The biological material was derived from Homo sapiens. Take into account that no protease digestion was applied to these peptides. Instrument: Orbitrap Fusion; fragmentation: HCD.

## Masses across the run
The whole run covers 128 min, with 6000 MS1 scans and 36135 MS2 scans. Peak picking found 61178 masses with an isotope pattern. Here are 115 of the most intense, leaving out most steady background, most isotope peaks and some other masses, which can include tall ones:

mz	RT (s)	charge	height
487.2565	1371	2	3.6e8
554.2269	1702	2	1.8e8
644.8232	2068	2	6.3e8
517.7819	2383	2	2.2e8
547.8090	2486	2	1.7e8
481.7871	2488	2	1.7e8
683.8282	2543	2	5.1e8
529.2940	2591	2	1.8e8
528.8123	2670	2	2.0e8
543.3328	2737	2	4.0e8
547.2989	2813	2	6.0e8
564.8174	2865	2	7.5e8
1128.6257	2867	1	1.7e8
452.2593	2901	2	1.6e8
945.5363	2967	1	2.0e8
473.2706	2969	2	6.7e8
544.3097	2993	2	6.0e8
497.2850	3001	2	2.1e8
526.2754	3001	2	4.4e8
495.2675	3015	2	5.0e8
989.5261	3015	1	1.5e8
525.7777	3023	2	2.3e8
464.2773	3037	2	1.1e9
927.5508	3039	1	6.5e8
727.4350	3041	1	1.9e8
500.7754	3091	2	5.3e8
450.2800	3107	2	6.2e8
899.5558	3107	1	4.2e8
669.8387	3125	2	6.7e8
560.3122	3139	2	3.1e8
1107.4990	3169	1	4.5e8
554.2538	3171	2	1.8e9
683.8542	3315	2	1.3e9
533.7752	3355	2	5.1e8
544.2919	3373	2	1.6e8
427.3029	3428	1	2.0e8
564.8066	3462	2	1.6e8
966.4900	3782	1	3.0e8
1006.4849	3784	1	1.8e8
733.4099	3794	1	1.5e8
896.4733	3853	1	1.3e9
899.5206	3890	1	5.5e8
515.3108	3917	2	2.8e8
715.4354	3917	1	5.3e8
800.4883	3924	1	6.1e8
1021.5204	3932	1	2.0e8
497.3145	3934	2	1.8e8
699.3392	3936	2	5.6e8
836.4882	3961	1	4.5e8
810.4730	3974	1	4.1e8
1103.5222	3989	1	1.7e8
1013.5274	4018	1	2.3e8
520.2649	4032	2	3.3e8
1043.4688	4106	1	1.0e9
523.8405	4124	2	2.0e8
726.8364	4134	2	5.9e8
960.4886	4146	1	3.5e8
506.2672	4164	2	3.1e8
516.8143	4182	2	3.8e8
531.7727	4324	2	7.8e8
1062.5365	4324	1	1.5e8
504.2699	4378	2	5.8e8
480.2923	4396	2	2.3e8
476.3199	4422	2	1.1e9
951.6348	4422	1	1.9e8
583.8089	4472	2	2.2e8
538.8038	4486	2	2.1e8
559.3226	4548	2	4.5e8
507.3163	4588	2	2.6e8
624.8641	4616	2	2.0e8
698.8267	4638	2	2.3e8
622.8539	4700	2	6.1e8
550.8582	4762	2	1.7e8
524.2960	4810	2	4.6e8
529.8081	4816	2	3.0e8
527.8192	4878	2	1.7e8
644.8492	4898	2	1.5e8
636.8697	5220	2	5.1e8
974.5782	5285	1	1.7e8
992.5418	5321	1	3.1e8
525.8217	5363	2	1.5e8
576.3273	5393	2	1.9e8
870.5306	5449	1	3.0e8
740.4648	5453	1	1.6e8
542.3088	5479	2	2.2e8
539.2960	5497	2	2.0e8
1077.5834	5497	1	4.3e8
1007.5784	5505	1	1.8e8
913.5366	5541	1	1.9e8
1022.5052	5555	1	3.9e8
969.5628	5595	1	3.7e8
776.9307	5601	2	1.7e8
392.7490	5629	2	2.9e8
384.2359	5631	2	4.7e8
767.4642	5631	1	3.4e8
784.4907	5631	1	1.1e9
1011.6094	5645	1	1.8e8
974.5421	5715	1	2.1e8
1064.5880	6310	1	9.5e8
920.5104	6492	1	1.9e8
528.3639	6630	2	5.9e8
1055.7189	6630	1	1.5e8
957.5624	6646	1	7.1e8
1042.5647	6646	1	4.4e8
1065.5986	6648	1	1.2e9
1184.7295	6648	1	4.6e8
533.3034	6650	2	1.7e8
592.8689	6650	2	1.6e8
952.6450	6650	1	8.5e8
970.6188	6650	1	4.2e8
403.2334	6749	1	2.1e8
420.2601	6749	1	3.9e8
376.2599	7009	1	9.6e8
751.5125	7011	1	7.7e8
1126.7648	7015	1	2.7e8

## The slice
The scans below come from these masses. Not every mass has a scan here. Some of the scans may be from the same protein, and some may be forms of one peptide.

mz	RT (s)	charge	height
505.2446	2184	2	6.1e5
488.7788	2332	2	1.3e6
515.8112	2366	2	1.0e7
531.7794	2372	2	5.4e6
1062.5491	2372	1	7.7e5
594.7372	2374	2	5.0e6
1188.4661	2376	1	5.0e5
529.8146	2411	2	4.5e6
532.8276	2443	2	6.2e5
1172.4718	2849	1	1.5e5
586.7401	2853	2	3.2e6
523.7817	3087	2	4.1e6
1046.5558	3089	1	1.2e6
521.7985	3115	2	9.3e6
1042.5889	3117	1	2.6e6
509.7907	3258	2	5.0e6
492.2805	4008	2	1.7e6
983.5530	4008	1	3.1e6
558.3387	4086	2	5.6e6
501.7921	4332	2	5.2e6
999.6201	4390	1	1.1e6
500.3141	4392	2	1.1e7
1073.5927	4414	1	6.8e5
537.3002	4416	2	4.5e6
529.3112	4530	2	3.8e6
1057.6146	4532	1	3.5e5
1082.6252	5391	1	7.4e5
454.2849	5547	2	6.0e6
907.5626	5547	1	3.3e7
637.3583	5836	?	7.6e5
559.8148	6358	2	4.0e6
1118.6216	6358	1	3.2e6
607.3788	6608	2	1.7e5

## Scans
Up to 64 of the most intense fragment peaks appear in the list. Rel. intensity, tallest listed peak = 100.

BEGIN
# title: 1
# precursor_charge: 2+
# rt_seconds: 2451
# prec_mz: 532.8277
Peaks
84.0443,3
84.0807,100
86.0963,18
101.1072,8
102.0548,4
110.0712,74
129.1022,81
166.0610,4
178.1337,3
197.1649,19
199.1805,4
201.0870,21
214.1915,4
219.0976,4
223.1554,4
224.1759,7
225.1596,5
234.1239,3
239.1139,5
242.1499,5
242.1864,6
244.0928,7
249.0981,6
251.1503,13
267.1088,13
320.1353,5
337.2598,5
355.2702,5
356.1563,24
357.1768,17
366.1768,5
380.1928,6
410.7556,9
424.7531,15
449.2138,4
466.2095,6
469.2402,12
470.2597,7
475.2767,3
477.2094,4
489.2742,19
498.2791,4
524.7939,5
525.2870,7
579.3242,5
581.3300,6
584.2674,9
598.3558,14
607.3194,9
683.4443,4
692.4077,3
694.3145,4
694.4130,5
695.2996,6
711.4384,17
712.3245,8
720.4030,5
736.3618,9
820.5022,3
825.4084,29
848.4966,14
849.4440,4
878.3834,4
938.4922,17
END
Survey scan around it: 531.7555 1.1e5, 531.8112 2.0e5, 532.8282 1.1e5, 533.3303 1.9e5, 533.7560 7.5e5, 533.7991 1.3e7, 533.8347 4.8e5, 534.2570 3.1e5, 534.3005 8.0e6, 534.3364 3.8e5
Possible peptides: not identified
Some peaks fit a peptide that may have been co-isolated: KLLQDLHEA/2 at m/z 533.80, with 219.0976 = y2+, 242.1864 = b2+, 355.2702 = b3+, 356.1563 = y3+, 469.2402 = y4+, 584.2674 = y5+, 598.3558 = b5+, 711.4384 = b6+, 712.3245 = y6+, 825.4084 = y7+, 848.4966 = b7+, 938.4922 = y8+

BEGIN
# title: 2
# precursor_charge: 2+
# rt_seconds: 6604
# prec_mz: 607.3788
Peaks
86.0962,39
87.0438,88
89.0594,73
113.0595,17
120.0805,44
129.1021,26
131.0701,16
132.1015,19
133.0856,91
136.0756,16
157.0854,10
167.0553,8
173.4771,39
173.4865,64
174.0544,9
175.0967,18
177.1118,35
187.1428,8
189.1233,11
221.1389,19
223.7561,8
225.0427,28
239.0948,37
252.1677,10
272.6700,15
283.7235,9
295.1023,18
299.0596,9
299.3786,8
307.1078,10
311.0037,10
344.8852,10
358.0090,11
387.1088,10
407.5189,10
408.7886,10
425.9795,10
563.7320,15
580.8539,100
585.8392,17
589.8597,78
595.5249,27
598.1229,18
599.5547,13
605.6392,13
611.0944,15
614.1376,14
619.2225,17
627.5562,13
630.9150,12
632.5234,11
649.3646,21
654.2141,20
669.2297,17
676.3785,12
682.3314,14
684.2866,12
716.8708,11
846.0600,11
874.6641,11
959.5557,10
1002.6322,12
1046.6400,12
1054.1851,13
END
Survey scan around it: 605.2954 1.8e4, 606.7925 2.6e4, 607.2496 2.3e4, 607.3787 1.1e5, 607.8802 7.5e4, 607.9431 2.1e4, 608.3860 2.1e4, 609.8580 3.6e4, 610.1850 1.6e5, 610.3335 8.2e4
Possible peptides: none found

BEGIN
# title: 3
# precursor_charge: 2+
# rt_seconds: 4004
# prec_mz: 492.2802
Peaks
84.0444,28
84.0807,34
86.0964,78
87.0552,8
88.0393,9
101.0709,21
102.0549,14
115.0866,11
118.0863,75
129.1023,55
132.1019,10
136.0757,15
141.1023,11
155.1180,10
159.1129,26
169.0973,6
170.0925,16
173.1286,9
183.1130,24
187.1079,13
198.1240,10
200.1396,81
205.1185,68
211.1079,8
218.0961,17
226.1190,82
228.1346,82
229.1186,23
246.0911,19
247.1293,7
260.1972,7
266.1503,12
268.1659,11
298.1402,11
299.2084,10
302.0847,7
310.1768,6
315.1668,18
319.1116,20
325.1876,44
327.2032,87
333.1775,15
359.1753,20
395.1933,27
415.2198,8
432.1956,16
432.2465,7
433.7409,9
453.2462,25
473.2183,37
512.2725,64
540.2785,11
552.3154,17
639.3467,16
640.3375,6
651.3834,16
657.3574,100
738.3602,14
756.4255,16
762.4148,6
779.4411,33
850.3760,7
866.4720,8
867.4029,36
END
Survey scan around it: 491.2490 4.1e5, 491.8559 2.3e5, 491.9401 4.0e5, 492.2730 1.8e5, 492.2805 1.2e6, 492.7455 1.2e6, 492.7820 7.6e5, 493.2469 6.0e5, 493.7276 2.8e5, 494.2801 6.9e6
Possible peptides:
1. NLVPQVQSV - 0.99
Protein: Serine/threonine-protein kinase Nek1 (NEK1, Q96PY6)
Annotation: 657.3574 = y6+, 327.2032 = b3+, 228.1346 = b2+, 226.1190 = internal-PQ, 200.1396 = a2+, 86.0964 = Imm-L/I, 118.0863 = y1+, 205.1185 = y2+, 325.1876 = internal-VPQ, 779.4411 = b7+, 84.0444 = Imm-Q-NH3, 453.2462 = internal-PQVQ, 101.0709 = Imm-Q, 315.1668 = y3-H2O+, 552.3154 = b5+, 639.3467 = y6-H2O+, 651.3834 = b6+, 756.4255 = y7+, 333.1775 = y3+, 187.1079 = y2-H2O+, 540.2785 = internal-PQVQS, 299.2084 = a3+, 198.1240 = internal-PQ-CO, 211.1079 = b2-NH3+, 415.2198 = y4-NH3+, 866.4720 = b8+, 87.0552 = a1+, 432.2465 = y4+, 640.3375 = y6-NH3+, 762.4148 = b7-NH3+, 310.1768 = b3-NH3+
Further peaks fit a co-eluting peptide: NMLNPPAEV/2 at m/z 492.75, with 246.0911 = b2+, 247.1293 = y2+, 359.1753 = b3+, 473.2183 = b4+, 512.2725 = y5+, 738.3602 = b7+, 867.4029 = b8+

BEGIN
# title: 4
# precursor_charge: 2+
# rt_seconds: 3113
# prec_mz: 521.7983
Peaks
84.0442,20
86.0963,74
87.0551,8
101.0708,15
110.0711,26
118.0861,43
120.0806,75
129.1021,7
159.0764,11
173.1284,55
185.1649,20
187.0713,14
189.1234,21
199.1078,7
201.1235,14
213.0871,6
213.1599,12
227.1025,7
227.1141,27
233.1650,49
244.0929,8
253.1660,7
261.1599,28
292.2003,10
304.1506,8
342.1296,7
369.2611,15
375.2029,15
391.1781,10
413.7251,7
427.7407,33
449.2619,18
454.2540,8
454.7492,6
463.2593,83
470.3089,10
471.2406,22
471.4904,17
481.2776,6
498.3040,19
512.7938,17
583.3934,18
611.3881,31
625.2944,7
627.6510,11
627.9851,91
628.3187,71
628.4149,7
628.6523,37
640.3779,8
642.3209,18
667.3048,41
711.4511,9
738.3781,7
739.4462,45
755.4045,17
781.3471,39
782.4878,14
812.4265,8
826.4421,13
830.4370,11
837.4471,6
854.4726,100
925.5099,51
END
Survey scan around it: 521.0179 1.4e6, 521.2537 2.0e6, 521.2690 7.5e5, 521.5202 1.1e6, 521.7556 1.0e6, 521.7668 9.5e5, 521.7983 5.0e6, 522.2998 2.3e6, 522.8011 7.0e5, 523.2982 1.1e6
Possible peptides:
1. VLREIQDAV - 0.99
Protein: Antigen peptide transporter 2 (TAP2, Q03519)
Annotation: 854.4726 = b7+, 463.2593 = b8++, 86.0963 = Imm-L/I, 925.5099 = b8+, 739.4462 = b6+, 118.0861 = y1+, 427.7407 = b7++, 611.3881 = b5+, 189.1234 = y2+, 84.0442 = Imm-E-H2O, 185.1649 = a2+, 498.3040 = b4+, 583.3934 = a5+, 512.7938 = parent-H2O++, 369.2611 = b3+, 101.0708 = Imm-Q, 187.0713 = internal-DA, 213.1599 = b2+, 830.4370 = y7+, 159.0764 = internal-DA-CO, 470.3089 = a4+, 711.4511 = a6+, 304.1506 = y3+, 454.2540 = b8-H2O++, 244.0929 = internal-QD, 812.4265 = y7-H2O+, 481.2776 = b4-NH3+, 837.4471 = b7-NH3+, 454.7492 = b8-NH3++

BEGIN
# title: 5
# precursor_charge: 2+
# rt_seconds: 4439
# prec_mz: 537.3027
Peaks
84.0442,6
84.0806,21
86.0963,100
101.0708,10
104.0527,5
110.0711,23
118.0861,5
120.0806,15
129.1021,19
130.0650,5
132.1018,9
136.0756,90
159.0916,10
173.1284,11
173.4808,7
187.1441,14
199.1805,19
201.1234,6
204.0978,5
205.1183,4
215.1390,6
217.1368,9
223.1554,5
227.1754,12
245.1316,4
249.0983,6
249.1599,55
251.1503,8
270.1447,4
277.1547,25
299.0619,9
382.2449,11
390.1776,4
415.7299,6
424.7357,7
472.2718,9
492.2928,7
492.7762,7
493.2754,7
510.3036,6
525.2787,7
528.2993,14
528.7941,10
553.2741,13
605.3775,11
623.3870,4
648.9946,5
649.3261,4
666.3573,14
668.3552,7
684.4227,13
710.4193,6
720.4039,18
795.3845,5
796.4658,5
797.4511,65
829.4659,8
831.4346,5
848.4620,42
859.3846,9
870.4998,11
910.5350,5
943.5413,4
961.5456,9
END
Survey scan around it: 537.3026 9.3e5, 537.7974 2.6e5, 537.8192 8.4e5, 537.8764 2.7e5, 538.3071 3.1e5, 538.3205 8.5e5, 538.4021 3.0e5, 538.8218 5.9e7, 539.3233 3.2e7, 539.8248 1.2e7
Possible peptides:
1. YLSSIQHLL - 0.99
Protein: Peroxisomal biogenesis factor 3 (PEX3, P56589)
Annotation: 86.0963 = Imm-L/I, 136.0756 = Imm-Y, 797.4511 = y7+, 249.1599 = a2+, 277.1547 = b2+, 110.0711 = Imm-H, 528.2993 = parent-H2O++, 227.1754 = y2-H2O+, 173.1284 = internal-LS-CO, 382.2449 = y3+, 528.7941 = parent-NH3++, 101.0708 = Imm-Q, 132.1018 = y1+, 251.1503 = internal-HL, 493.2754 = y4-NH3+, 492.2928 = y4-H2O+, 84.0442 = Imm-Q-NH3, 710.4193 = y6+, 510.3036 = y4+, 201.1234 = internal-LS, 223.1554 = internal-HL-CO, 910.5350 = y8+, 623.3870 = y5+

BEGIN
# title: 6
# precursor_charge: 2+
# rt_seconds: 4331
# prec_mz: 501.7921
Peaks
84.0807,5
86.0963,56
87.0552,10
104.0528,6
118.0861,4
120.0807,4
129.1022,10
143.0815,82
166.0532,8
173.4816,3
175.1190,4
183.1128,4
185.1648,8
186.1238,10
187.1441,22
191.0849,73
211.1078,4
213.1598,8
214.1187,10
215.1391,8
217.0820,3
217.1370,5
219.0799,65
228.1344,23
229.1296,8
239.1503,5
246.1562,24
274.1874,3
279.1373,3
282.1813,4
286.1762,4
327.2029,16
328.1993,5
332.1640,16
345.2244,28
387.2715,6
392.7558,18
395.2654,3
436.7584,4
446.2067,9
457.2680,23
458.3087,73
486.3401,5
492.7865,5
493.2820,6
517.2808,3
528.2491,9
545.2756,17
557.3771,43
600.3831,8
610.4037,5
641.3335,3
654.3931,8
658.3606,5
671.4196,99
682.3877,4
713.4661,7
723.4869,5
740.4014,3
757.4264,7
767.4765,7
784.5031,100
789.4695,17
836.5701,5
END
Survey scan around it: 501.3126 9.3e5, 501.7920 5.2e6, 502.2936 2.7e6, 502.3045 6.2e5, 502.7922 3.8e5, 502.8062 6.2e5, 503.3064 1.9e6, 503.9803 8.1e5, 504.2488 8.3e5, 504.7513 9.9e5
Possible peptides:
1. SMLNVLVRA - 0.99
Protein: Immediate early response gene 2 protein (IER2, Q9BTL4)
Annotation: 784.5031 = y7+, 671.4196 = y6+, 458.3087 = y4+, 191.0849 = a2+, 219.0799 = b2+, 86.0963 = Imm-L/I, 557.3771 = y5+, 345.2244 = y3+, 246.1562 = y2+, 457.2680 = b8++, 228.1344 = internal-LN, 392.7558 = y7++, 545.2756 = b5+, 327.2029 = internal-LNV, 332.1640 = b3+, 214.1187 = internal-NV, 87.0552 = Imm-N, 186.1238 = internal-NV-CO, 446.2067 = b4+, 528.2491 = b5-NH3+, 229.1296 = y2-NH3+, 185.1648 = internal-VL-CO, 213.1598 = internal-VL, 654.3931 = y6-NH3+, 767.4765 = y7-NH3+, 757.4264 = b7+, 104.0528 = Imm-M, 493.2820 = parent-NH3++, 658.3606 = b6+, 492.7865 = parent-H2O++, 328.1993 = y3-NH3+, 517.2808 = a5+, 641.3335 = b6-NH3+, 740.4014 = b7-NH3+

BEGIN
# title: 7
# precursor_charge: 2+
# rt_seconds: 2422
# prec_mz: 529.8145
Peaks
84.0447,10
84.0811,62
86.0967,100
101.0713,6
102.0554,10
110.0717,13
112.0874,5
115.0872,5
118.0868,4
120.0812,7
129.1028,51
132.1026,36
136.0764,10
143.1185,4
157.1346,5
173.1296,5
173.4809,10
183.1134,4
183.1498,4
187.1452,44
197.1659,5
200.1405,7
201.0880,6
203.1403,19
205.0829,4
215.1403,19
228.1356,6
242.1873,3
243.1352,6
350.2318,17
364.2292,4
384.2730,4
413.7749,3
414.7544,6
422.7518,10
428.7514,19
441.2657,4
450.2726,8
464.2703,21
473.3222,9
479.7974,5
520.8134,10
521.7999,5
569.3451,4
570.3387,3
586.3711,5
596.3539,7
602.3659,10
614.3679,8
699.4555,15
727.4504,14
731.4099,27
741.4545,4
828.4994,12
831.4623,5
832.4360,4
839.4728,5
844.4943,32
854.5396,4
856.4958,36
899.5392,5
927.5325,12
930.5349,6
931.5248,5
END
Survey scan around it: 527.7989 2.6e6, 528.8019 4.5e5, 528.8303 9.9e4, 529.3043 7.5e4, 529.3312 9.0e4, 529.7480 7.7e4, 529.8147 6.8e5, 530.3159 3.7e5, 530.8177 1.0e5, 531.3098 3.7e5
Possible peptides:
1. KVRETIEAL - 0.99
Protein: Phospholipid-transporting ATPase IF (ATP11B, Q9Y2G3)
Annotation: 86.0967 = Imm-L/I, 84.0811 = Imm-K-NH3, 856.4958 = b7+, 132.1026 = y1+, 464.2703 = b8++, 428.7514 = b7++, 203.1403 = y2+, 699.4555 = a6+, 727.4504 = b6+, 927.5325 = b8+, 828.4994 = a7+, 84.0447 = Imm-E-H2O, 520.8134 = parent-H2O++, 102.0554 = Imm-E, 614.3679 = b5+, 596.3539 = b5-H2O+, 930.5349 = y8+, 831.4623 = y7+, 586.3711 = a5+, 112.0874 = Imm-R-NH3, 839.4728 = b7-NH3+, 899.5392 = a8+, 384.2730 = b3+, 364.2292 = b6++

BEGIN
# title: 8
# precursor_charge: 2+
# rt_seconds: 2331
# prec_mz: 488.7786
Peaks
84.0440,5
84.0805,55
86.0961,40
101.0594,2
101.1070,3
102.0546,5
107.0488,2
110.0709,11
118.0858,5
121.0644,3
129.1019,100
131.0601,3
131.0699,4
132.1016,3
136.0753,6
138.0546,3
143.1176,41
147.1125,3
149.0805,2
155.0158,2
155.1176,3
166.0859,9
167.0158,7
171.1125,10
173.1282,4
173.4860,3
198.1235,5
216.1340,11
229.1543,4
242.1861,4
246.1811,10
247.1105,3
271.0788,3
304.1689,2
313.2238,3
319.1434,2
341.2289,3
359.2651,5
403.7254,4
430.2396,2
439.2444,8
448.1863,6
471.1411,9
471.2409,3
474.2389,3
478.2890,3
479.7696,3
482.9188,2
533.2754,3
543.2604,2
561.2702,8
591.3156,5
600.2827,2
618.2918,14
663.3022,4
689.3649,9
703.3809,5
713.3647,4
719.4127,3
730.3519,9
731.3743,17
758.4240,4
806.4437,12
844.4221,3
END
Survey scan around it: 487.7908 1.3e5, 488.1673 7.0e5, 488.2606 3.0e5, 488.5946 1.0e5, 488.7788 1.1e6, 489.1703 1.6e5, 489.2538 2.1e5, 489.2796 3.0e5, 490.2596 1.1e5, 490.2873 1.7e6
Possible peptides:
1. GLSKCEIKV - 0.99
Protein: Heterogeneous nuclear ribonucleoprotein D0 (HNRNPD, Q14103)
Annotation: 84.0805 = Imm-K-NH3, 143.1176 = a2+, 86.0961 = Imm-L/I, 731.3743 = b7+, 618.2918 = b6+, 806.4437 = y7+, 246.1811 = y2+, 171.1125 = b2+, 448.1863 = internal-SKCE, 359.2651 = y3+, 591.3156 = y5+, 118.0858 = y1+, 102.0546 = Imm-E, 703.3809 = a7+, 84.0440 = Imm-E-H2O, 713.3647 = b7-H2O+, 403.7254 = y7++, 229.1543 = y2-NH3+, 474.2389 = internal-KCEI, 719.4127 = y6+, 471.2409 = b5-H2O+, 101.1070 = Imm-K, 479.7696 = parent-H2O++, 319.1434 = internal-SKC, 600.2827 = b6-H2O+, 430.2396 = b8++

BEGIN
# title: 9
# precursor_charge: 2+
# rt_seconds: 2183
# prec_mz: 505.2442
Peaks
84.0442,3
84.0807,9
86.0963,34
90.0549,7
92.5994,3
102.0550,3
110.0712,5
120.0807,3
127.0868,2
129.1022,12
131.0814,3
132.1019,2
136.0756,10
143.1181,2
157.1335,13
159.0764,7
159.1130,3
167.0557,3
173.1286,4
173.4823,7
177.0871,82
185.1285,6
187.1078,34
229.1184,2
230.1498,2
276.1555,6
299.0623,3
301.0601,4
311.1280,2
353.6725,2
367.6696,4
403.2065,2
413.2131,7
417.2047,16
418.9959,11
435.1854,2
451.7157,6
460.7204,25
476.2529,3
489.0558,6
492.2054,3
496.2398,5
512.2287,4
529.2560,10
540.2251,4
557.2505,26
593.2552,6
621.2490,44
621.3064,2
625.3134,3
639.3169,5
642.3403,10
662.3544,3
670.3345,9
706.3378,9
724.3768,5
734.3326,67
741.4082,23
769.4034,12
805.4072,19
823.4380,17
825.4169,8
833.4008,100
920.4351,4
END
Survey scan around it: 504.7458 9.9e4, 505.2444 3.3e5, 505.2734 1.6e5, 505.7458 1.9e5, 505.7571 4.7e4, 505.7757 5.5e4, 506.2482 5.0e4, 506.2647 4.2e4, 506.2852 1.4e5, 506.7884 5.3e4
Possible peptides:
1. RM(+15.99)MGEIVSA - 0.60
2. RMM(+15.99)GEIVSA - 0.40
Too few site-determining ions to place the modification firmly.
Protein: Cyclin-F (CCNF, P41002)
Annotation, assuming the first: 833.4008 = b7+, 177.0871 = y2+, 734.3326 = b6+, 621.2490 = b5+, 187.1078 = internal-VS, 86.0963 = Imm-L/I, 557.2505 = b5-CH4SO+, 460.7204 = b8++, 805.4072 = a7+, 417.2047 = b7++, 769.4034 = b7-CH4SO+, 706.3378 = y7+, 670.3345 = b6-CH4SO+, 90.0549 = y1+, 159.0764 = y2-H2O+, 593.2552 = a5+, 451.7157 = b8-H2O++, 276.1555 = y3+, 496.2398 = parent-H2O++, 367.6696 = b6++, 920.4351 = b8+, 492.2054 = b4+, 159.1130 = internal-VS-CO, 84.0442 = Imm-E-H2O, 102.0550 = Imm-E, 435.1854 = b3+, 311.1280 = b5++

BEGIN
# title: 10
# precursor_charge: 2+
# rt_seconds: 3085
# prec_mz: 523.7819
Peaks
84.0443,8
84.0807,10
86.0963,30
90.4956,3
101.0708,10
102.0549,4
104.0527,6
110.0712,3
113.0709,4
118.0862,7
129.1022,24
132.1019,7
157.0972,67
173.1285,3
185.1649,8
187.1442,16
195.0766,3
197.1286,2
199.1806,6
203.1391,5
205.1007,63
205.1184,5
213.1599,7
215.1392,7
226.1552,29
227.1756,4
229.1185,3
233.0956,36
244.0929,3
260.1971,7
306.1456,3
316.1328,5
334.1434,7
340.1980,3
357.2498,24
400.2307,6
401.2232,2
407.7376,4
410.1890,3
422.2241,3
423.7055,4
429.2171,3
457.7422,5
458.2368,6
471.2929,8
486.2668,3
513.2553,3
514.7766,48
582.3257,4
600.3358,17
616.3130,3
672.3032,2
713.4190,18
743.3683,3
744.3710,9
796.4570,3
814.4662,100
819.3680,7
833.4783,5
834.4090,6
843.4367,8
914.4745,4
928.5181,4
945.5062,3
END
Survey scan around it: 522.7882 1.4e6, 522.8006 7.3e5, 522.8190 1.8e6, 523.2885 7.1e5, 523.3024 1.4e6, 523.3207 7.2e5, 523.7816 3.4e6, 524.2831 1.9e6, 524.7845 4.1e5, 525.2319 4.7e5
Possible peptides:
1. TMTIENPKL - 0.99
Protein: CBP80/20-dependent translation initiation factor (CTIF, O43310)
Annotation: 814.4662 = y7+, 205.1007 = a2+, 514.7766 = parent-H2O++, 233.0956 = b2+, 86.0963 = Imm-L/I, 226.1552 = internal-PK, 357.2498 = y3+, 713.4190 = y6+, 600.3358 = y5+, 187.1442 = internal-TI-CO, 84.0807 = Imm-K-NH3, 84.0443 = Imm-E-H2O, 471.2929 = y4+, 132.1019 = y1+, 215.1392 = internal-TI, 260.1971 = y2+, 334.1434 = b3+, 458.2368 = b8++, 104.0527 = Imm-M, 316.1328 = b3-H2O+, 102.0549 = Imm-E, 582.3257 = y5-H2O+, 407.7376 = y7++, 429.2171 = b4-H2O+, 306.1456 = a3+, 340.1980 = internal-NPK, 796.4570 = y7-H2O+, 945.5062 = y8+, 244.0929 = internal-EN, 672.3032 = b6-H2O+, 197.1286 = internal-TI-H2O

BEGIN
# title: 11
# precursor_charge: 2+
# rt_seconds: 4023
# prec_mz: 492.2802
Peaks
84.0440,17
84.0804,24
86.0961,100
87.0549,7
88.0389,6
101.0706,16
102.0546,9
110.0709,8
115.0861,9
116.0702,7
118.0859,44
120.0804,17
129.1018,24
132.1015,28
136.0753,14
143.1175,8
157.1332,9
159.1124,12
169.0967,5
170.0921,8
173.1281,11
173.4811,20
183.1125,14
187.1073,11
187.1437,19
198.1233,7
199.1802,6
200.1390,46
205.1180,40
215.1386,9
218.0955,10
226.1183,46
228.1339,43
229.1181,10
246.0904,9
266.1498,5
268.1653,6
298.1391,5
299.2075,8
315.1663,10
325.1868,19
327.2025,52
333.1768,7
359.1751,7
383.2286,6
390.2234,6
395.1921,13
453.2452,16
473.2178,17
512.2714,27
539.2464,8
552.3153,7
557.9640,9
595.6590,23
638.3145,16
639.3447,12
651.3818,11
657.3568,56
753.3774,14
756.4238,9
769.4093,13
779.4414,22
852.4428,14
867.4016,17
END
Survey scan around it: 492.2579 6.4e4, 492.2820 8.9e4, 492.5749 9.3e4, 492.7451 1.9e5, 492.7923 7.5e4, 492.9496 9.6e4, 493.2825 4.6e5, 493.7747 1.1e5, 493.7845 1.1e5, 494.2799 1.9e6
The same precursor as scan 3 and at about the same time. Recurring here: that scan's b5+, b6+, b7+, y1+, y2+, y3+, y6+ and y7+.
Possible peptides:
1. NLVPQVQSV - 0.99
Protein: Serine/threonine-protein kinase Nek1 (NEK1, Q96PY6)
Annotation: 86.0961 = Imm-L/I, 657.3568 = y6+, 327.2025 = b3+, 226.1183 = internal-PQ, 200.1390 = a2+, 118.0859 = y1+, 228.1339 = b2+, 205.1180 = y2+, 779.4414 = b7+, 325.1868 = internal-VPQ, 84.0440 = Imm-Q-NH3, 453.2452 = internal-PQVQ, 101.0706 = Imm-Q, 639.3447 = y6-H2O+, 187.1073 = y2-H2O+, 651.3818 = b6+, 315.1663 = y3-H2O+, 756.4238 = y7+, 299.2075 = a3+, 333.1768 = y3+, 552.3153 = b5+, 198.1233 = internal-PQ-CO, 87.0549 = a1+
Further peaks fit a co-eluting peptide: NMLNPPAEV/2 at m/z 492.75, with 246.0904 = b2+, 359.1751 = b3+, 473.2178 = b4+, 512.2714 = y5+, 867.4016 = b8+

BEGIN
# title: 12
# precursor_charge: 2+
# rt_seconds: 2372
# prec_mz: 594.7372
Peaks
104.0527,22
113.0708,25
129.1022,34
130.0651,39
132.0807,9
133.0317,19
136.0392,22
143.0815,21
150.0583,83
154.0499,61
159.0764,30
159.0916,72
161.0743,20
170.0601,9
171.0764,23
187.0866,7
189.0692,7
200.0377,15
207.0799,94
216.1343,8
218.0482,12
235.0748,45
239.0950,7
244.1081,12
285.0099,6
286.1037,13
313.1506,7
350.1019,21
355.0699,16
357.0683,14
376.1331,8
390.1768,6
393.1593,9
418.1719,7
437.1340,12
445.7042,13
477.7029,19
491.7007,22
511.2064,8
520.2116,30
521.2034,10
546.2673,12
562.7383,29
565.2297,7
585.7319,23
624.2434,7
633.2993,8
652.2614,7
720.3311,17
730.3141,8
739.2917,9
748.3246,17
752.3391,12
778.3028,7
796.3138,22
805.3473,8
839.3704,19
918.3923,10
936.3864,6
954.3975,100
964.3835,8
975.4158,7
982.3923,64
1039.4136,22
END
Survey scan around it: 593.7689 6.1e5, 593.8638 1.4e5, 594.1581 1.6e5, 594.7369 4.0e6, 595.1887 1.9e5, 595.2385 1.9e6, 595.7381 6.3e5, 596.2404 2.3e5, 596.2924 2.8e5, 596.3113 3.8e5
Possible peptides:
1. SM(+15.99)DSKSSGWGM - 0.99
Protein: TAR DNA-binding protein 43 (TARDBP, Q13148)
Annotation: 954.3975 = y9+, 207.0799 = y2+, 150.0583 = y1+, 159.0916 = Imm-W, 982.3923 = b9+, 235.0748 = b2+, 520.2116 = b10++, 562.7383 = parent-CH4SO++, 171.0764 = b2-CH4SO+, 585.7319 = parent-H2O++, 491.7007 = b9++, 104.0527 = Imm-M, 1039.4136 = b10+, 796.3138 = b8+, 350.1019 = b3+, 839.3704 = y8+, 477.7029 = y9++, 286.1037 = b3-CH4SO+, 244.1081 = internal-GW, 437.1340 = b4+, 752.3391 = y7+, 918.3923 = b9-CH4SO+, 393.1593 = y3+, 739.2917 = b7+, 964.3835 = b9-H2O+, 511.2064 = b10-H2O++, 216.1343 = internal-SK, 778.3028 = b8-H2O+, 652.2614 = b6+, 189.0692 = y2-H2O+, 418.1719 = internal-SSGW, 565.2297 = b5+, 975.4158 = b10-CH4SO+, 624.2434 = y6+, 936.3864 = y9-H2O+

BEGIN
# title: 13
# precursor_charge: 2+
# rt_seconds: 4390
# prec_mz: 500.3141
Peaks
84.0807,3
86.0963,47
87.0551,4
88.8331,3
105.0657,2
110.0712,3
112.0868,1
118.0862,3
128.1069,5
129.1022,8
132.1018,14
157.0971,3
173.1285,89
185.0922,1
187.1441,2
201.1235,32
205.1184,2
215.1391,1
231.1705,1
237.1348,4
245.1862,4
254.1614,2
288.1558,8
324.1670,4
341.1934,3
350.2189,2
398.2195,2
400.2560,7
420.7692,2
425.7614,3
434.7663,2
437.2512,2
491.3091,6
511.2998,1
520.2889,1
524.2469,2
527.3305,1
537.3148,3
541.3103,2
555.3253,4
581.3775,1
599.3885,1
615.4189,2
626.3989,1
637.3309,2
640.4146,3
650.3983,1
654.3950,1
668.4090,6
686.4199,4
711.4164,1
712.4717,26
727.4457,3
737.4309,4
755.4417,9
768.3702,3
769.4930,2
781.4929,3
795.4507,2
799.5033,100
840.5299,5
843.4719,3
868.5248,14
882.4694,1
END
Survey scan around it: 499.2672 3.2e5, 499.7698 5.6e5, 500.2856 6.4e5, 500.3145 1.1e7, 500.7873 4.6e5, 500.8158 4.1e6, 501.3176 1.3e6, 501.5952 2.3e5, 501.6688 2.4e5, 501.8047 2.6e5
Possible peptides:
1. SISPRLTLL - 0.99
Protein: Antigen peptide transporter 2 (TAP2, Q03519)
Annotation: 799.5033 = y7+, 173.1285 = a2+, 86.0963 = Imm-L/I, 201.1235 = b2+, 712.4717 = y6+, 132.1018 = y1+, 868.5248 = b8+, 755.4417 = b7+, 288.1558 = b3+, 400.2560 = y7++, 491.3091 = parent-H2O++, 840.5299 = a8+, 245.1862 = y2+, 737.4309 = b7-H2O+, 727.4457 = a7+, 157.0971 = internal-SP-CO, 425.7614 = b8-H2O++, 341.1934 = internal-SPR, 781.4929 = y7-H2O+, 434.7663 = b8++, 615.4189 = y5+, 187.1441 = internal-LT-CO, 541.3103 = b5+, 254.1614 = internal-PR, 215.1391 = internal-LT, 626.3989 = a6+, 654.3950 = b6+, 112.0868 = Imm-R-NH3, 185.0922 = internal-SP, 581.3775 = internal-PRLTL

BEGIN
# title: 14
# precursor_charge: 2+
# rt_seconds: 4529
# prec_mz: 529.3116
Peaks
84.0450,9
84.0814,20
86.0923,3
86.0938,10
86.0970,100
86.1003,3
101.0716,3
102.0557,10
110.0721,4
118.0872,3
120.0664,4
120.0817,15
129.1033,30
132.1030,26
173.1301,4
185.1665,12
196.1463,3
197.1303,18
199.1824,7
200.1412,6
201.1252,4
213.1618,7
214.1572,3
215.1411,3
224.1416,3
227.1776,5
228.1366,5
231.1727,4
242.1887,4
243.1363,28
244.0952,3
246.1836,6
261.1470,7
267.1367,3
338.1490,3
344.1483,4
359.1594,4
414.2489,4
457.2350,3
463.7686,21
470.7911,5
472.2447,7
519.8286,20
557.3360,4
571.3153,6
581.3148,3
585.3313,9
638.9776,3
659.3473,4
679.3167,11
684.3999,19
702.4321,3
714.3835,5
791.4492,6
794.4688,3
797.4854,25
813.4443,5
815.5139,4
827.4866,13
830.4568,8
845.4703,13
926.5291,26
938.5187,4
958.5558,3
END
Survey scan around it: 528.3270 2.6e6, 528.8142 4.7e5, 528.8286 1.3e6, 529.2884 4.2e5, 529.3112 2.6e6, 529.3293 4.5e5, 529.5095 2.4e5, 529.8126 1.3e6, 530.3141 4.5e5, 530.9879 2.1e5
Possible peptides:
1. VLKDDILEI - 0.99
Protein: Epidermal growth factor receptor kinase substrate 8 (EPS8, Q12929)
Annotation: 86.0970 = Imm-L/I, 243.1363 = y2-H2O+, 926.5291 = b8+, 132.1030 = y1+, 797.4854 = b7+, 463.7686 = b8++, 84.0814 = Imm-K-NH3, 684.3999 = b6+, 845.4703 = y7+, 185.1665 = a2+, 102.0557 = Imm-E, 84.0450 = Imm-E-H2O, 261.1470 = y2+, 199.1824 = internal-IL-CO, 213.1618 = b2+, 472.2447 = internal-LKDD, 571.3153 = b5+, 227.1776 = internal-IL, 242.1887 = internal-LK, 359.1594 = internal-KDD, 344.1483 = internal-DDI, 958.5558 = y8+, 457.2350 = internal-DDIL

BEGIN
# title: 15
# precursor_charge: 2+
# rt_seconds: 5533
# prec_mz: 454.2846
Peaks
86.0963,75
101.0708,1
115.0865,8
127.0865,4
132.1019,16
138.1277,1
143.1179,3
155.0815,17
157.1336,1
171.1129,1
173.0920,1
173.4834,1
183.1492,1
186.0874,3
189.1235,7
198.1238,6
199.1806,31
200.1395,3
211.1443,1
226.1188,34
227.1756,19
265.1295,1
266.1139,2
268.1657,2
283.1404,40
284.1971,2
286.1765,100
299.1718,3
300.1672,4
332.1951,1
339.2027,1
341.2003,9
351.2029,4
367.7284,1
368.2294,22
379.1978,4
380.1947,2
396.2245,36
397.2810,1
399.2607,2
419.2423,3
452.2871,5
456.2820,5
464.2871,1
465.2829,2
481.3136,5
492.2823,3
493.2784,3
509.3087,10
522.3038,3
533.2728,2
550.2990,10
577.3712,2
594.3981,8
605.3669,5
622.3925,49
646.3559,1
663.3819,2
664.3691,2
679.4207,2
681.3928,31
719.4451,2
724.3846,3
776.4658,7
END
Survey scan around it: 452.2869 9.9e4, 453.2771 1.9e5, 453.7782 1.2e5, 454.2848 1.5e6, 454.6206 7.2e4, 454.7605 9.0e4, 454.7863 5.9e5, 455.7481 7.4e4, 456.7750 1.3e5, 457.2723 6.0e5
Possible peptides:
1. LLPQGLPGL - 0.99
Protein: Antigen peptide transporter 2 (TAP2, Q03519)
Annotation: 286.1765 = y3+, 86.0963 = Imm-L/I, 622.3925 = b6+, 283.1404 = internal-PQG, 396.2245 = internal-LPQG, 226.1188 = internal-PQ, 681.3928 = y7+, 199.1806 = a2+, 227.1756 = b2+, 155.0815 = internal-PG, 132.1019 = y1+, 509.3087 = b5+, 550.2990 = internal-PQGLPG, 594.3981 = a6+, 776.4658 = b8+, 189.1235 = y2+, 198.1238 = internal-PQ-CO, 456.2820 = y5+, 481.3136 = a5+, 452.2871 = b4+, 605.3669 = b6-NH3+, 127.0865 = internal-PG-CO, 186.0874 = internal-QG, 493.2784 = internal-PQGLP, 299.1718 = internal-QGL, 492.2823 = b5-NH3+, 399.2607 = y4+, 268.1657 = y3-H2O+, 719.4451 = b7+, 664.3691 = y7-NH3+, 101.0708 = Imm-Q, 183.1492 = internal-LP-CO, 339.2027 = internal-LPQ, 171.1129 = y2-H2O+, 211.1443 = internal-LP

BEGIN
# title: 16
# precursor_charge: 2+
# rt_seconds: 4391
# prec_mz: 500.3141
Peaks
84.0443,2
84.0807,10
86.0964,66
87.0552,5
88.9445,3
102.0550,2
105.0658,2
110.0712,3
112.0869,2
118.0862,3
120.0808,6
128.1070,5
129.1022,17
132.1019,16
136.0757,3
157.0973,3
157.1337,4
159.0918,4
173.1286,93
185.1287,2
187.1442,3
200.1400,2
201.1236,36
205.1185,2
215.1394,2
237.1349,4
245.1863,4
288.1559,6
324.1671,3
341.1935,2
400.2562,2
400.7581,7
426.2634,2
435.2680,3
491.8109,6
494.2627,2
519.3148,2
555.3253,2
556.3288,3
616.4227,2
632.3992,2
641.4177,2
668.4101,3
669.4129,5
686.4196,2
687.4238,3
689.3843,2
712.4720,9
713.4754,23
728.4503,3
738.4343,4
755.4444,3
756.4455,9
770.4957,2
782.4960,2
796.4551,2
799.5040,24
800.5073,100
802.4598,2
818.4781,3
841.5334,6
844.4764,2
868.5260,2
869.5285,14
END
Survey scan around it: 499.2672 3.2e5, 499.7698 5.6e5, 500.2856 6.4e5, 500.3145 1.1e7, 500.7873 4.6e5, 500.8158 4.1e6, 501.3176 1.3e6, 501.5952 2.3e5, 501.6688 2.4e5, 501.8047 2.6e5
The same precursor as scan 13 and at about the same time. The peaks in common include that scan's b3+, b7+, b8+, y1+, y2+, y6+, y7+ and y7++.
Possible peptides:
1. SISPRLTLL - 0.75
Protein: Antigen peptide transporter 2 (TAP2, Q03519), if the peptide is right
Annotation: 173.1286 = a2+, 86.0964 = Imm-L/I, 201.1236 = b2+, 799.5040 = y7+, 132.1019 = y1+, 712.4720 = y6+, 288.1559 = b3+, 245.1863 = y2+, 187.1442 = internal-LT-CO, 755.4444 = b7+, 341.1935 = internal-SPR, 868.5260 = b8+, 215.1394 = internal-LT, 400.2562 = y7++, 112.0869 = Imm-R-NH3

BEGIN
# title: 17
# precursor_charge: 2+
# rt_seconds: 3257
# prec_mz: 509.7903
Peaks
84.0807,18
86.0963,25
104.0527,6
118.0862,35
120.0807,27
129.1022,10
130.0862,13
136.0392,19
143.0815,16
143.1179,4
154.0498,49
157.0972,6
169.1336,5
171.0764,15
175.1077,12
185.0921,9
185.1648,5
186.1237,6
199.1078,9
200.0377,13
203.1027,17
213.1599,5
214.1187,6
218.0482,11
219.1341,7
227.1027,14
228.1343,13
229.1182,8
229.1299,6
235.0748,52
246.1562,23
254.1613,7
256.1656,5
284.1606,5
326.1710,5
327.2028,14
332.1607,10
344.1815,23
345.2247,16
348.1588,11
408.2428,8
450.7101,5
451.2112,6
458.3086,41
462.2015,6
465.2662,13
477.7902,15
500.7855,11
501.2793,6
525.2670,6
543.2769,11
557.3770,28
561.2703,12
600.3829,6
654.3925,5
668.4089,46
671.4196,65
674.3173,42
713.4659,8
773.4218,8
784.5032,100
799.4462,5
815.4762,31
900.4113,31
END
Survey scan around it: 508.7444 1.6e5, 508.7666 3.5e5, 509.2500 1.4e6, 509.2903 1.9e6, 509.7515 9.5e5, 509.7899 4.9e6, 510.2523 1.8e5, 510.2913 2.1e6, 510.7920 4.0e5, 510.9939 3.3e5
Compared with scan 6, the neutral mass is about 16.00 Da heavier. Recurring here: that scan's y2+, y3+, y4+, y5+, y6+ and y7+. Shifted by that mass: that scan's b2+ to 235.0748, b3+ to 348.1588, b4+ to 462.2015, b5+ to 561.2703, b7+ to 773.4218.
Possible peptides:
1. SM(+15.99)LNVLVRA - 0.99
Protein: Immediate early response gene 2 protein (IER2, Q9BTL4)
Annotation: 784.5032 = y7+, 671.4196 = y6+, 235.0748 = b2+, 458.3086 = y4+, 557.3770 = y5+, 86.0963 = Imm-L/I, 246.1562 = y2+, 345.2247 = y3+, 477.7902 = parent-CH4SO++, 171.0764 = b2-CH4SO+, 327.2028 = internal-LNV, 465.2662 = b8++, 228.1343 = internal-LN, 561.2703 = b5+, 500.7855 = parent-H2O++, 348.1588 = b3+, 773.4218 = b7+, 229.1299 = y2-NH3+, 462.2015 = b4+, 501.2793 = parent-NH3++, 214.1187 = internal-NV, 186.1237 = internal-NV-CO, 104.0527 = Imm-M, 213.1599 = internal-VL, 185.1648 = internal-VL-CO, 284.1606 = b3-CH4SO+, 654.3925 = y6-NH3+
Further peaks fit a co-eluting peptide: KLDADMPEV/2 at m/z 509.25, with 118.0862 = y1+, 344.1815 = y3+, 543.2769 = b5+, 674.3173 = b6+, 900.4113 = b8+

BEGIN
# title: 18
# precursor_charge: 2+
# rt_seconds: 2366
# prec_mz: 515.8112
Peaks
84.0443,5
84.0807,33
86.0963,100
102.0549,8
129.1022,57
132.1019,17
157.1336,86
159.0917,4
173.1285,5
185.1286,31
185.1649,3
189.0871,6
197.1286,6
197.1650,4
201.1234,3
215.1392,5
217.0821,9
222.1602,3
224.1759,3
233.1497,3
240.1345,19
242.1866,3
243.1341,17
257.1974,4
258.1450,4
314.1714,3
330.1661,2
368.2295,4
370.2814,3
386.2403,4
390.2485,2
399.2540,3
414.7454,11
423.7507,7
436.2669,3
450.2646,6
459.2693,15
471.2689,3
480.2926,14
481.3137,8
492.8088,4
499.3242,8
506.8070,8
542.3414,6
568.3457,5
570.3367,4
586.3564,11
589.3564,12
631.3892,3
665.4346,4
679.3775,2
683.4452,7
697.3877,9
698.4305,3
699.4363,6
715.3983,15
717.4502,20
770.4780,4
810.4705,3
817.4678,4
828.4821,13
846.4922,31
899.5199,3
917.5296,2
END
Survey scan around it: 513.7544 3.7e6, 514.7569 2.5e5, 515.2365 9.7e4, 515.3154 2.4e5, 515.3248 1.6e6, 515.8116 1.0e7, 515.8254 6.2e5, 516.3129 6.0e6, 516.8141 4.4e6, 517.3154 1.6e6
Possible peptides:
1. ALEKKLSEL - 0.99
Protein: Regulation of nuclear pre-mRNA domain-containing protein 1A (RPRD1A, Q96P16) (or a close relative)
Annotation: 86.0963 = Imm-L/I, 157.1336 = a2+, 84.0807 = Imm-K-NH3, 846.4922 = y7+, 185.1286 = b2+, 717.4502 = y6+, 240.1345 = internal-EK-H2O, 132.1019 = y1+, 243.1341 = y2-H2O+, 480.2926 = y8++, 828.4821 = y7-H2O+, 589.3564 = y5+, 414.7454 = y7-H2O++, 217.0821 = internal-SE, 499.3242 = internal-LEKK, 102.0549 = Imm-E, 506.8070 = parent-H2O++, 423.7507 = y7++, 683.4452 = b6+, 450.2646 = b8++, 189.0871 = internal-SE-CO, 699.4363 = y6-H2O+, 84.0443 = Imm-E-H2O, 173.1285 = internal-LS-CO, 368.2295 = internal-EKK-H2O, 258.1450 = internal-EK, 257.1974 = internal-KK, 386.2403 = internal-EKK, 770.4780 = b7+, 665.4346 = b6-H2O+, 201.1234 = internal-LS, 314.1714 = b3+, 899.5199 = b8+, 370.2814 = internal-KKL, 242.1866 = internal-KL, 330.1661 = y3-H2O+

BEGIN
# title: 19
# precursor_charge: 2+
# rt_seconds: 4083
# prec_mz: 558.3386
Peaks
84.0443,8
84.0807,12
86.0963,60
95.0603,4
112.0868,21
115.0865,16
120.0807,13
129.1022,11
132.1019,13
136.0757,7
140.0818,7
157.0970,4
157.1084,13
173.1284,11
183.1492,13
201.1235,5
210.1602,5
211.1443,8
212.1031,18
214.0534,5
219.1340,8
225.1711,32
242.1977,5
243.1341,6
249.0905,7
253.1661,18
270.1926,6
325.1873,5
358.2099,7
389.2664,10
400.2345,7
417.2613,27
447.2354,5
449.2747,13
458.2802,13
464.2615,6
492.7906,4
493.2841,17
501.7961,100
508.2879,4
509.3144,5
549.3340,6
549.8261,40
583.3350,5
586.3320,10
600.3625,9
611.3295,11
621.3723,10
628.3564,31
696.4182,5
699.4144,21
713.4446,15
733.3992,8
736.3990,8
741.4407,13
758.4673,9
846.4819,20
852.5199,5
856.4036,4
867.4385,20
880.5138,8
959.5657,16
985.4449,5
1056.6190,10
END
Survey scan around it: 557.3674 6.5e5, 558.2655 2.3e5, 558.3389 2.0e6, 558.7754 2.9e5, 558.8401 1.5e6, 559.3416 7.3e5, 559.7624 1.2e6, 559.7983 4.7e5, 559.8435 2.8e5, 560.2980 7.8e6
Possible peptides:
1. RLFPNLRSI - 0.99
Protein: Tubulin-specific chaperone cofactor E-like protein (TBCEL, Q5QJ74)
Annotation: 86.0963 = Imm-L/I, 549.8261 = parent-NH3++, 628.3564 = b5+, 417.2613 = b3+, 699.4144 = y6+, 112.0868 = Imm-R-NH3, 846.4819 = y7+, 253.1661 = b2-NH3+, 212.1031 = internal-PN, 959.5657 = y8+, 713.4446 = a6+, 132.1019 = y1+, 449.2747 = b7++, 120.0807 = Imm-F, 741.4407 = b6+, 611.3295 = b5-NH3+, 389.2664 = a3+, 600.3625 = a5+, 880.5138 = b7-NH3+, 219.1340 = y2+, 400.2345 = b3-NH3+, 358.2099 = y3-NH3+, 270.1926 = b2+, 549.3340 = parent-H2O++, 325.1873 = internal-PNL, 201.1235 = y2-H2O+, 242.1977 = a2+, 492.7906 = b8++

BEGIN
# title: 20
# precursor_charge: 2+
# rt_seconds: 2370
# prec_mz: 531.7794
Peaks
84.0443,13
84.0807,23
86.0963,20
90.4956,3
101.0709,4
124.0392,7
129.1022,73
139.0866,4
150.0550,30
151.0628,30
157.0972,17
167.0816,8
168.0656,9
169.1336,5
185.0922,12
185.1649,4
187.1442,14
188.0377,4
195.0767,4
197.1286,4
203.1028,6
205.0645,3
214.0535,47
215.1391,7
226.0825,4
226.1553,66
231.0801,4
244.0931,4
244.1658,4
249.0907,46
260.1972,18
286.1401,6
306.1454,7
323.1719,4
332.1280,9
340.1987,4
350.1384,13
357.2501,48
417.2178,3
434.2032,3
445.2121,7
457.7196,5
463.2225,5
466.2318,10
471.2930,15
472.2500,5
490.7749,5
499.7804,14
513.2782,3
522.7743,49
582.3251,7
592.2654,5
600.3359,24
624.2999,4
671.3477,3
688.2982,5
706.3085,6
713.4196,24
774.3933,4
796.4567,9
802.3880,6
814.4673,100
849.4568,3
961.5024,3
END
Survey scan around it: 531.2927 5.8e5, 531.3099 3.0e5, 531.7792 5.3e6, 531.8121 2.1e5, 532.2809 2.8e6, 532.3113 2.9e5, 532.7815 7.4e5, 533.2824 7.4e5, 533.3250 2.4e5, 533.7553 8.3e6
Against scan 10, the neutral mass is about 16.00 Da heavier. The peaks in common include scan 10's y2+, y3+, y4+, y5+, y6+ and y7+. Moved by the same mass, divided by the ion's charge: that scan's b2+ to 249.0907, b3+ to 350.1384, b8++ to 466.2318, y8+ to 961.5024.
Possible peptides:
1. TM(+15.99)TIENPKL - 0.99
Protein: CBP80/20-dependent translation initiation factor (CTIF, O43310)
Annotation: 814.4673 = y7+, 226.1553 = internal-PK, 522.7743 = parent-H2O++, 357.2501 = y3+, 249.0907 = b2+, 600.3359 = y5+, 713.4196 = y6+, 84.0807 = Imm-K-NH3, 86.0963 = Imm-L/I, 260.1972 = y2+, 471.2930 = y4+, 187.1442 = internal-TI-CO, 499.7804 = parent-CH4SO++, 350.1384 = b3+, 84.0443 = Imm-E-H2O, 185.0922 = b2-CH4SO+, 466.2318 = b8++, 796.4567 = y7-H2O+, 332.1280 = b3-H2O+, 582.3251 = y5-H2O+, 215.1391 = internal-TI, 445.2121 = b4-H2O+, 706.3085 = b6+, 286.1401 = b3-CH4SO+, 688.2982 = b6-H2O+, 463.2225 = b4+, 592.2654 = b5+, 457.7196 = b8-NH3++, 472.2500 = y8-H2O++, 231.0801 = b2-H2O+, 197.1286 = internal-TI-H2O, 244.0931 = internal-EN, 340.1987 = internal-NPK, 226.0825 = internal-EN-H2O, 961.5024 = y8+

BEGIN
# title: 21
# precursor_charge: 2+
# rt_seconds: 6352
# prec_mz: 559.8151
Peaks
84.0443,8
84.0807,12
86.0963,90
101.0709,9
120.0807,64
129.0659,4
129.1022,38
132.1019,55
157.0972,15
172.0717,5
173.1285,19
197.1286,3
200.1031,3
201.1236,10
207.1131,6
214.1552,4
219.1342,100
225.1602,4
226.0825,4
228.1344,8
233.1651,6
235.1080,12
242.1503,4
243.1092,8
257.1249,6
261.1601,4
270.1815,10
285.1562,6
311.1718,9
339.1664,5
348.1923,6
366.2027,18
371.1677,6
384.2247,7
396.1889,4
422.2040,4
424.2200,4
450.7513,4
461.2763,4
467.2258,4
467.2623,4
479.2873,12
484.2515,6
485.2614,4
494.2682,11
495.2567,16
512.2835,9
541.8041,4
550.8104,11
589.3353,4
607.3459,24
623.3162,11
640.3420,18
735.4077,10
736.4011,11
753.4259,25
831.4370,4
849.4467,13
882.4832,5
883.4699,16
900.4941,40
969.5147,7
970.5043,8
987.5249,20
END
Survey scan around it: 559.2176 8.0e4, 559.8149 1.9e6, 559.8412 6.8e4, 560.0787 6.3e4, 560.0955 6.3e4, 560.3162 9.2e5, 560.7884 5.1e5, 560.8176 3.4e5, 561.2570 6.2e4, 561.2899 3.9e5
Possible peptides:
1. GVLNGAQLFSL - 0.99
Protein: Epidermal growth factor receptor kinase substrate 8 (EPS8, Q12929)
Annotation: 219.1342 = y2+, 86.0963 = Imm-L/I, 120.0807 = Imm-F, 132.1019 = y1+, 900.4941 = b9+, 129.1022 = a2+, 753.4259 = b8+, 607.3459 = y5+, 987.5249 = b10+, 640.3420 = b7+, 366.2027 = y3+, 495.2567 = b6-NH3+, 883.4699 = b9-NH3+, 157.0972 = b2+, 849.4467 = y8+, 479.2873 = y4+, 235.1080 = internal-FS, 736.4011 = b8-NH3+, 550.8104 = parent-H2O++, 494.2682 = b6-H2O+, 623.3162 = b7-NH3+, 270.1815 = b3+, 201.1236 = y2-H2O+, 735.4077 = y7+, 101.0709 = Imm-Q, 512.2835 = b6+, 970.5043 = b10-NH3+, 243.1092 = internal-NGA, 228.1344 = internal-LN, 84.0443 = Imm-Q-NH3, 969.5147 = b10-H2O+, 384.2247 = b4+, 285.1562 = internal-LNG, 257.1249 = internal-GAQ, 207.1131 = internal-FS-CO, 371.1677 = internal-NGAQ, 348.1923 = y3-H2O+, 233.1651 = internal-LF-CO, 882.4832 = b9-H2O+, 172.0717 = internal-NG, 242.1503 = internal-QL, 589.3353 = y5-H2O+, 261.1601 = internal-LF, 461.2763 = y4-H2O+, 831.4370 = y8-H2O+, 424.2200 = b5-NH3+, 214.1552 = internal-QL-CO, 129.0659 = internal-GA, 200.1031 = internal-AQ

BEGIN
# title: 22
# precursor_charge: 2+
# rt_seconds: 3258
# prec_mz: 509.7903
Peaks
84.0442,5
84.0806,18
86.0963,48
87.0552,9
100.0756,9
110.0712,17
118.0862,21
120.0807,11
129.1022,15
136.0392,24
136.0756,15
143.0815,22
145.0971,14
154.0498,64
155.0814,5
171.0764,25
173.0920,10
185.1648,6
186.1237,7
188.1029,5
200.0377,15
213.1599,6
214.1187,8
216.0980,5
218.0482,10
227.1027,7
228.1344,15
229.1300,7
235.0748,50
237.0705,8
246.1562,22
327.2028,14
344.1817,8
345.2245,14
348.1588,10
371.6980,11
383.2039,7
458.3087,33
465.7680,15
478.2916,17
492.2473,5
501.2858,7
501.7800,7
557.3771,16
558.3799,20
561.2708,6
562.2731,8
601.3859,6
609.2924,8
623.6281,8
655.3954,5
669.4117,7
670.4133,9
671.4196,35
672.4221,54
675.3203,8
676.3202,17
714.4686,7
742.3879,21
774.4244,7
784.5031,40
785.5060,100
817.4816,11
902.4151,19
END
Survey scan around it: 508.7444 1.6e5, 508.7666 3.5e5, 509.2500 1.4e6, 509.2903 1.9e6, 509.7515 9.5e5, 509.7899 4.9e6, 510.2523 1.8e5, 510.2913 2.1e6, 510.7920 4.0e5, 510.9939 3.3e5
The same precursor as scan 17 and at about the same time. The peaks in common include that scan's b3+, b5+, y2+, y3+, y4+, y5+, y6+ and y7+.
Possible peptides:
1. SM(+15.99)LNVLVRA - 0.99
Protein: Immediate early response gene 2 protein (IER2, Q9BTL4)
Annotation: 235.0748 = b2+, 86.0963 = Imm-L/I, 784.5031 = y7+, 671.4196 = y6+, 458.3087 = y4+, 171.0764 = b2-CH4SO+, 246.1562 = y2+, 557.3771 = y5+, 345.2245 = y3+, 327.2028 = internal-LNV, 348.1588 = b3+, 87.0552 = Imm-N, 229.1300 = y2-NH3+, 561.2708 = b5+

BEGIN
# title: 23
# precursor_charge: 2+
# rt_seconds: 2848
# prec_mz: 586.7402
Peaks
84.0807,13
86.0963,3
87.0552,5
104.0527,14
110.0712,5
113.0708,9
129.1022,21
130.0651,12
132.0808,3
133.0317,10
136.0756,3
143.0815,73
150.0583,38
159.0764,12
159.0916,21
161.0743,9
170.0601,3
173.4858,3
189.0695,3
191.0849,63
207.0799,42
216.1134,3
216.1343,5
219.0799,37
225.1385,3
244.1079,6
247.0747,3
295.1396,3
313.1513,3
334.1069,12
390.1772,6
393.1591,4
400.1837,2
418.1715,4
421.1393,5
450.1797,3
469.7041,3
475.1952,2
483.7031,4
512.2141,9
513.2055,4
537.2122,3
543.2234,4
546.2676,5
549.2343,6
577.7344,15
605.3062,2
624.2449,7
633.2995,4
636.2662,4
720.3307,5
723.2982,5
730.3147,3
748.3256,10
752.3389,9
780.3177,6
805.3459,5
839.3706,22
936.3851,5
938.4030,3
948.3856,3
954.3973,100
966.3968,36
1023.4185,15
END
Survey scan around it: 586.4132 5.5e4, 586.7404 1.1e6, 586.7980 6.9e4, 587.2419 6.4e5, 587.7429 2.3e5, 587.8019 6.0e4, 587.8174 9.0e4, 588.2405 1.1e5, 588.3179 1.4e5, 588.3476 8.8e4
Compared with scan 12, this peptide measures about 15.99 Da lighter. Recurring here: scan 12's y1+, y2+, y3+, y6+, y7+, y8+ and y9+. Moved by the same mass: scan 12's b2+ to 219.0799, b3+ to 334.1069, b4+ to 421.1393, b5+ to 549.2343, b6+ to 636.2662.
Possible peptides:
1. SMDSKSSGWGM - 0.99
Protein: TAR DNA-binding protein 43 (TARDBP, Q13148)
Annotation: 954.3973 = y9+, 191.0849 = a2+, 207.0799 = y2+, 150.0583 = y1+, 219.0799 = b2+, 966.3968 = b9+, 839.3706 = y8+, 159.0916 = Imm-W, 1023.4185 = b10+, 577.7344 = parent-H2O++, 104.0527 = Imm-M, 84.0807 = Imm-K-NH3, 334.1069 = b3+, 512.2141 = b10++, 752.3389 = y7+, 624.2449 = y6+, 780.3177 = b8+, 549.2343 = b5+, 244.1079 = internal-GW, 216.1343 = internal-SK, 421.1393 = b4+, 936.3851 = y9-H2O+, 723.2982 = b7+, 393.1591 = y3+, 418.1715 = internal-SSGW, 483.7031 = b9++, 543.2234 = y10++, 636.2662 = b6+, 247.0747 = internal-MD, 189.0695 = y2-H2O+, 537.2122 = y5+, 938.4030 = a9+, 216.1134 = internal-GW-CO, 450.1797 = y4+, 948.3856 = b9-H2O+

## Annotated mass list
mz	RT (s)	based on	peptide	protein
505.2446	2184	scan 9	RM(+15.99)MGEIVSA (site uncertain)	CCNF
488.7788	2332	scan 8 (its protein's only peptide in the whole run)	GLSKCEIKV	HNRNPD (rests on one peptide)
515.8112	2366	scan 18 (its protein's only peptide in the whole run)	ALEKKLSEL	RPRD1A (or a close relative) (rests on one peptide)
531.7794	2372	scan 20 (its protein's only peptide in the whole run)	TM(+15.99)TIENPKL	CTIF (rests on one peptide)
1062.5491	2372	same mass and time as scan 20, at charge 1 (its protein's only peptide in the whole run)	TM(+15.99)TIENPKL	CTIF (rests on one peptide)
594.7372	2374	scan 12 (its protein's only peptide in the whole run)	SM(+15.99)DSKSSGWGM	TARDBP (rests on one peptide)
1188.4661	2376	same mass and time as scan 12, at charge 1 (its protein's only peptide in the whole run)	SM(+15.99)DSKSSGWGM	TARDBP (rests on one peptide)
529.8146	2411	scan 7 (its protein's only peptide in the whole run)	KVRETIEAL	ATP11B (rests on one peptide)
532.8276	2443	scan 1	unknown	-
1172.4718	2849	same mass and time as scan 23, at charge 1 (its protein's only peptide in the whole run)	SMDSKSSGWGM	TARDBP (rests on one peptide)
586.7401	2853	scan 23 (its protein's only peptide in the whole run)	SMDSKSSGWGM	TARDBP (rests on one peptide)
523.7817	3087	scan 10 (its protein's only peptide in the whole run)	TMTIENPKL	CTIF (rests on one peptide)
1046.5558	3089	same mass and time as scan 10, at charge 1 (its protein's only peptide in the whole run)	TMTIENPKL	CTIF (rests on one peptide)
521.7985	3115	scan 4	VLREIQDAV	TAP2
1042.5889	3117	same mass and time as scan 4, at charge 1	VLREIQDAV	TAP2
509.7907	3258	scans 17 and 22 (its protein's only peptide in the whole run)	SM(+15.99)LNVLVRA	IER2 (rests on one peptide)
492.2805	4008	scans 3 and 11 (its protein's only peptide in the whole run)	NLVPQVQSV	NEK1 (rests on one peptide)
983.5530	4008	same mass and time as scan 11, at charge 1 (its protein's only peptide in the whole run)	NLVPQVQSV	NEK1 (rests on one peptide)
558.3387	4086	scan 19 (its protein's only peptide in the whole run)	RLFPNLRSI	TBCEL (rests on one peptide)
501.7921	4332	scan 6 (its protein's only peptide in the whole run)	SMLNVLVRA	IER2 (rests on one peptide)
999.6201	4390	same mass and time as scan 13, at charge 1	SISPRLTLL	TAP2
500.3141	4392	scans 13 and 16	SISPRLTLL	TAP2
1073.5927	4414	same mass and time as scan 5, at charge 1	YLSSIQHLL	PEX3
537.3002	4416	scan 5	YLSSIQHLL	PEX3
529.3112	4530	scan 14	VLKDDILEI	EPS8
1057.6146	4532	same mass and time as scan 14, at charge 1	VLKDDILEI	EPS8
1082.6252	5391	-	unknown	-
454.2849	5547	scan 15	LLPQGLPGL	TAP2
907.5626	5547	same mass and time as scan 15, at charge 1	LLPQGLPGL	TAP2
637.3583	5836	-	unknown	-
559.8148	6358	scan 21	GVLNGAQLFSL	EPS8
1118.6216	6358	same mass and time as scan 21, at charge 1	GVLNGAQLFSL	EPS8
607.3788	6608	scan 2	unknown	-

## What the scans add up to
- Scans 4, 13 and 15: 3 peptides of Antigen peptide transporter 2 (TAP2, Q03519). These scans cover residues 30-38, 287-295 and 317-325 of its 686 residues. Scan 16 may belong here too.
- Scans 14 and 21: 2 peptides of Epidermal growth factor receptor kinase substrate 8 (EPS8, Q12929). These scans cover residues 552-560 and 748-758 of its 822 residues.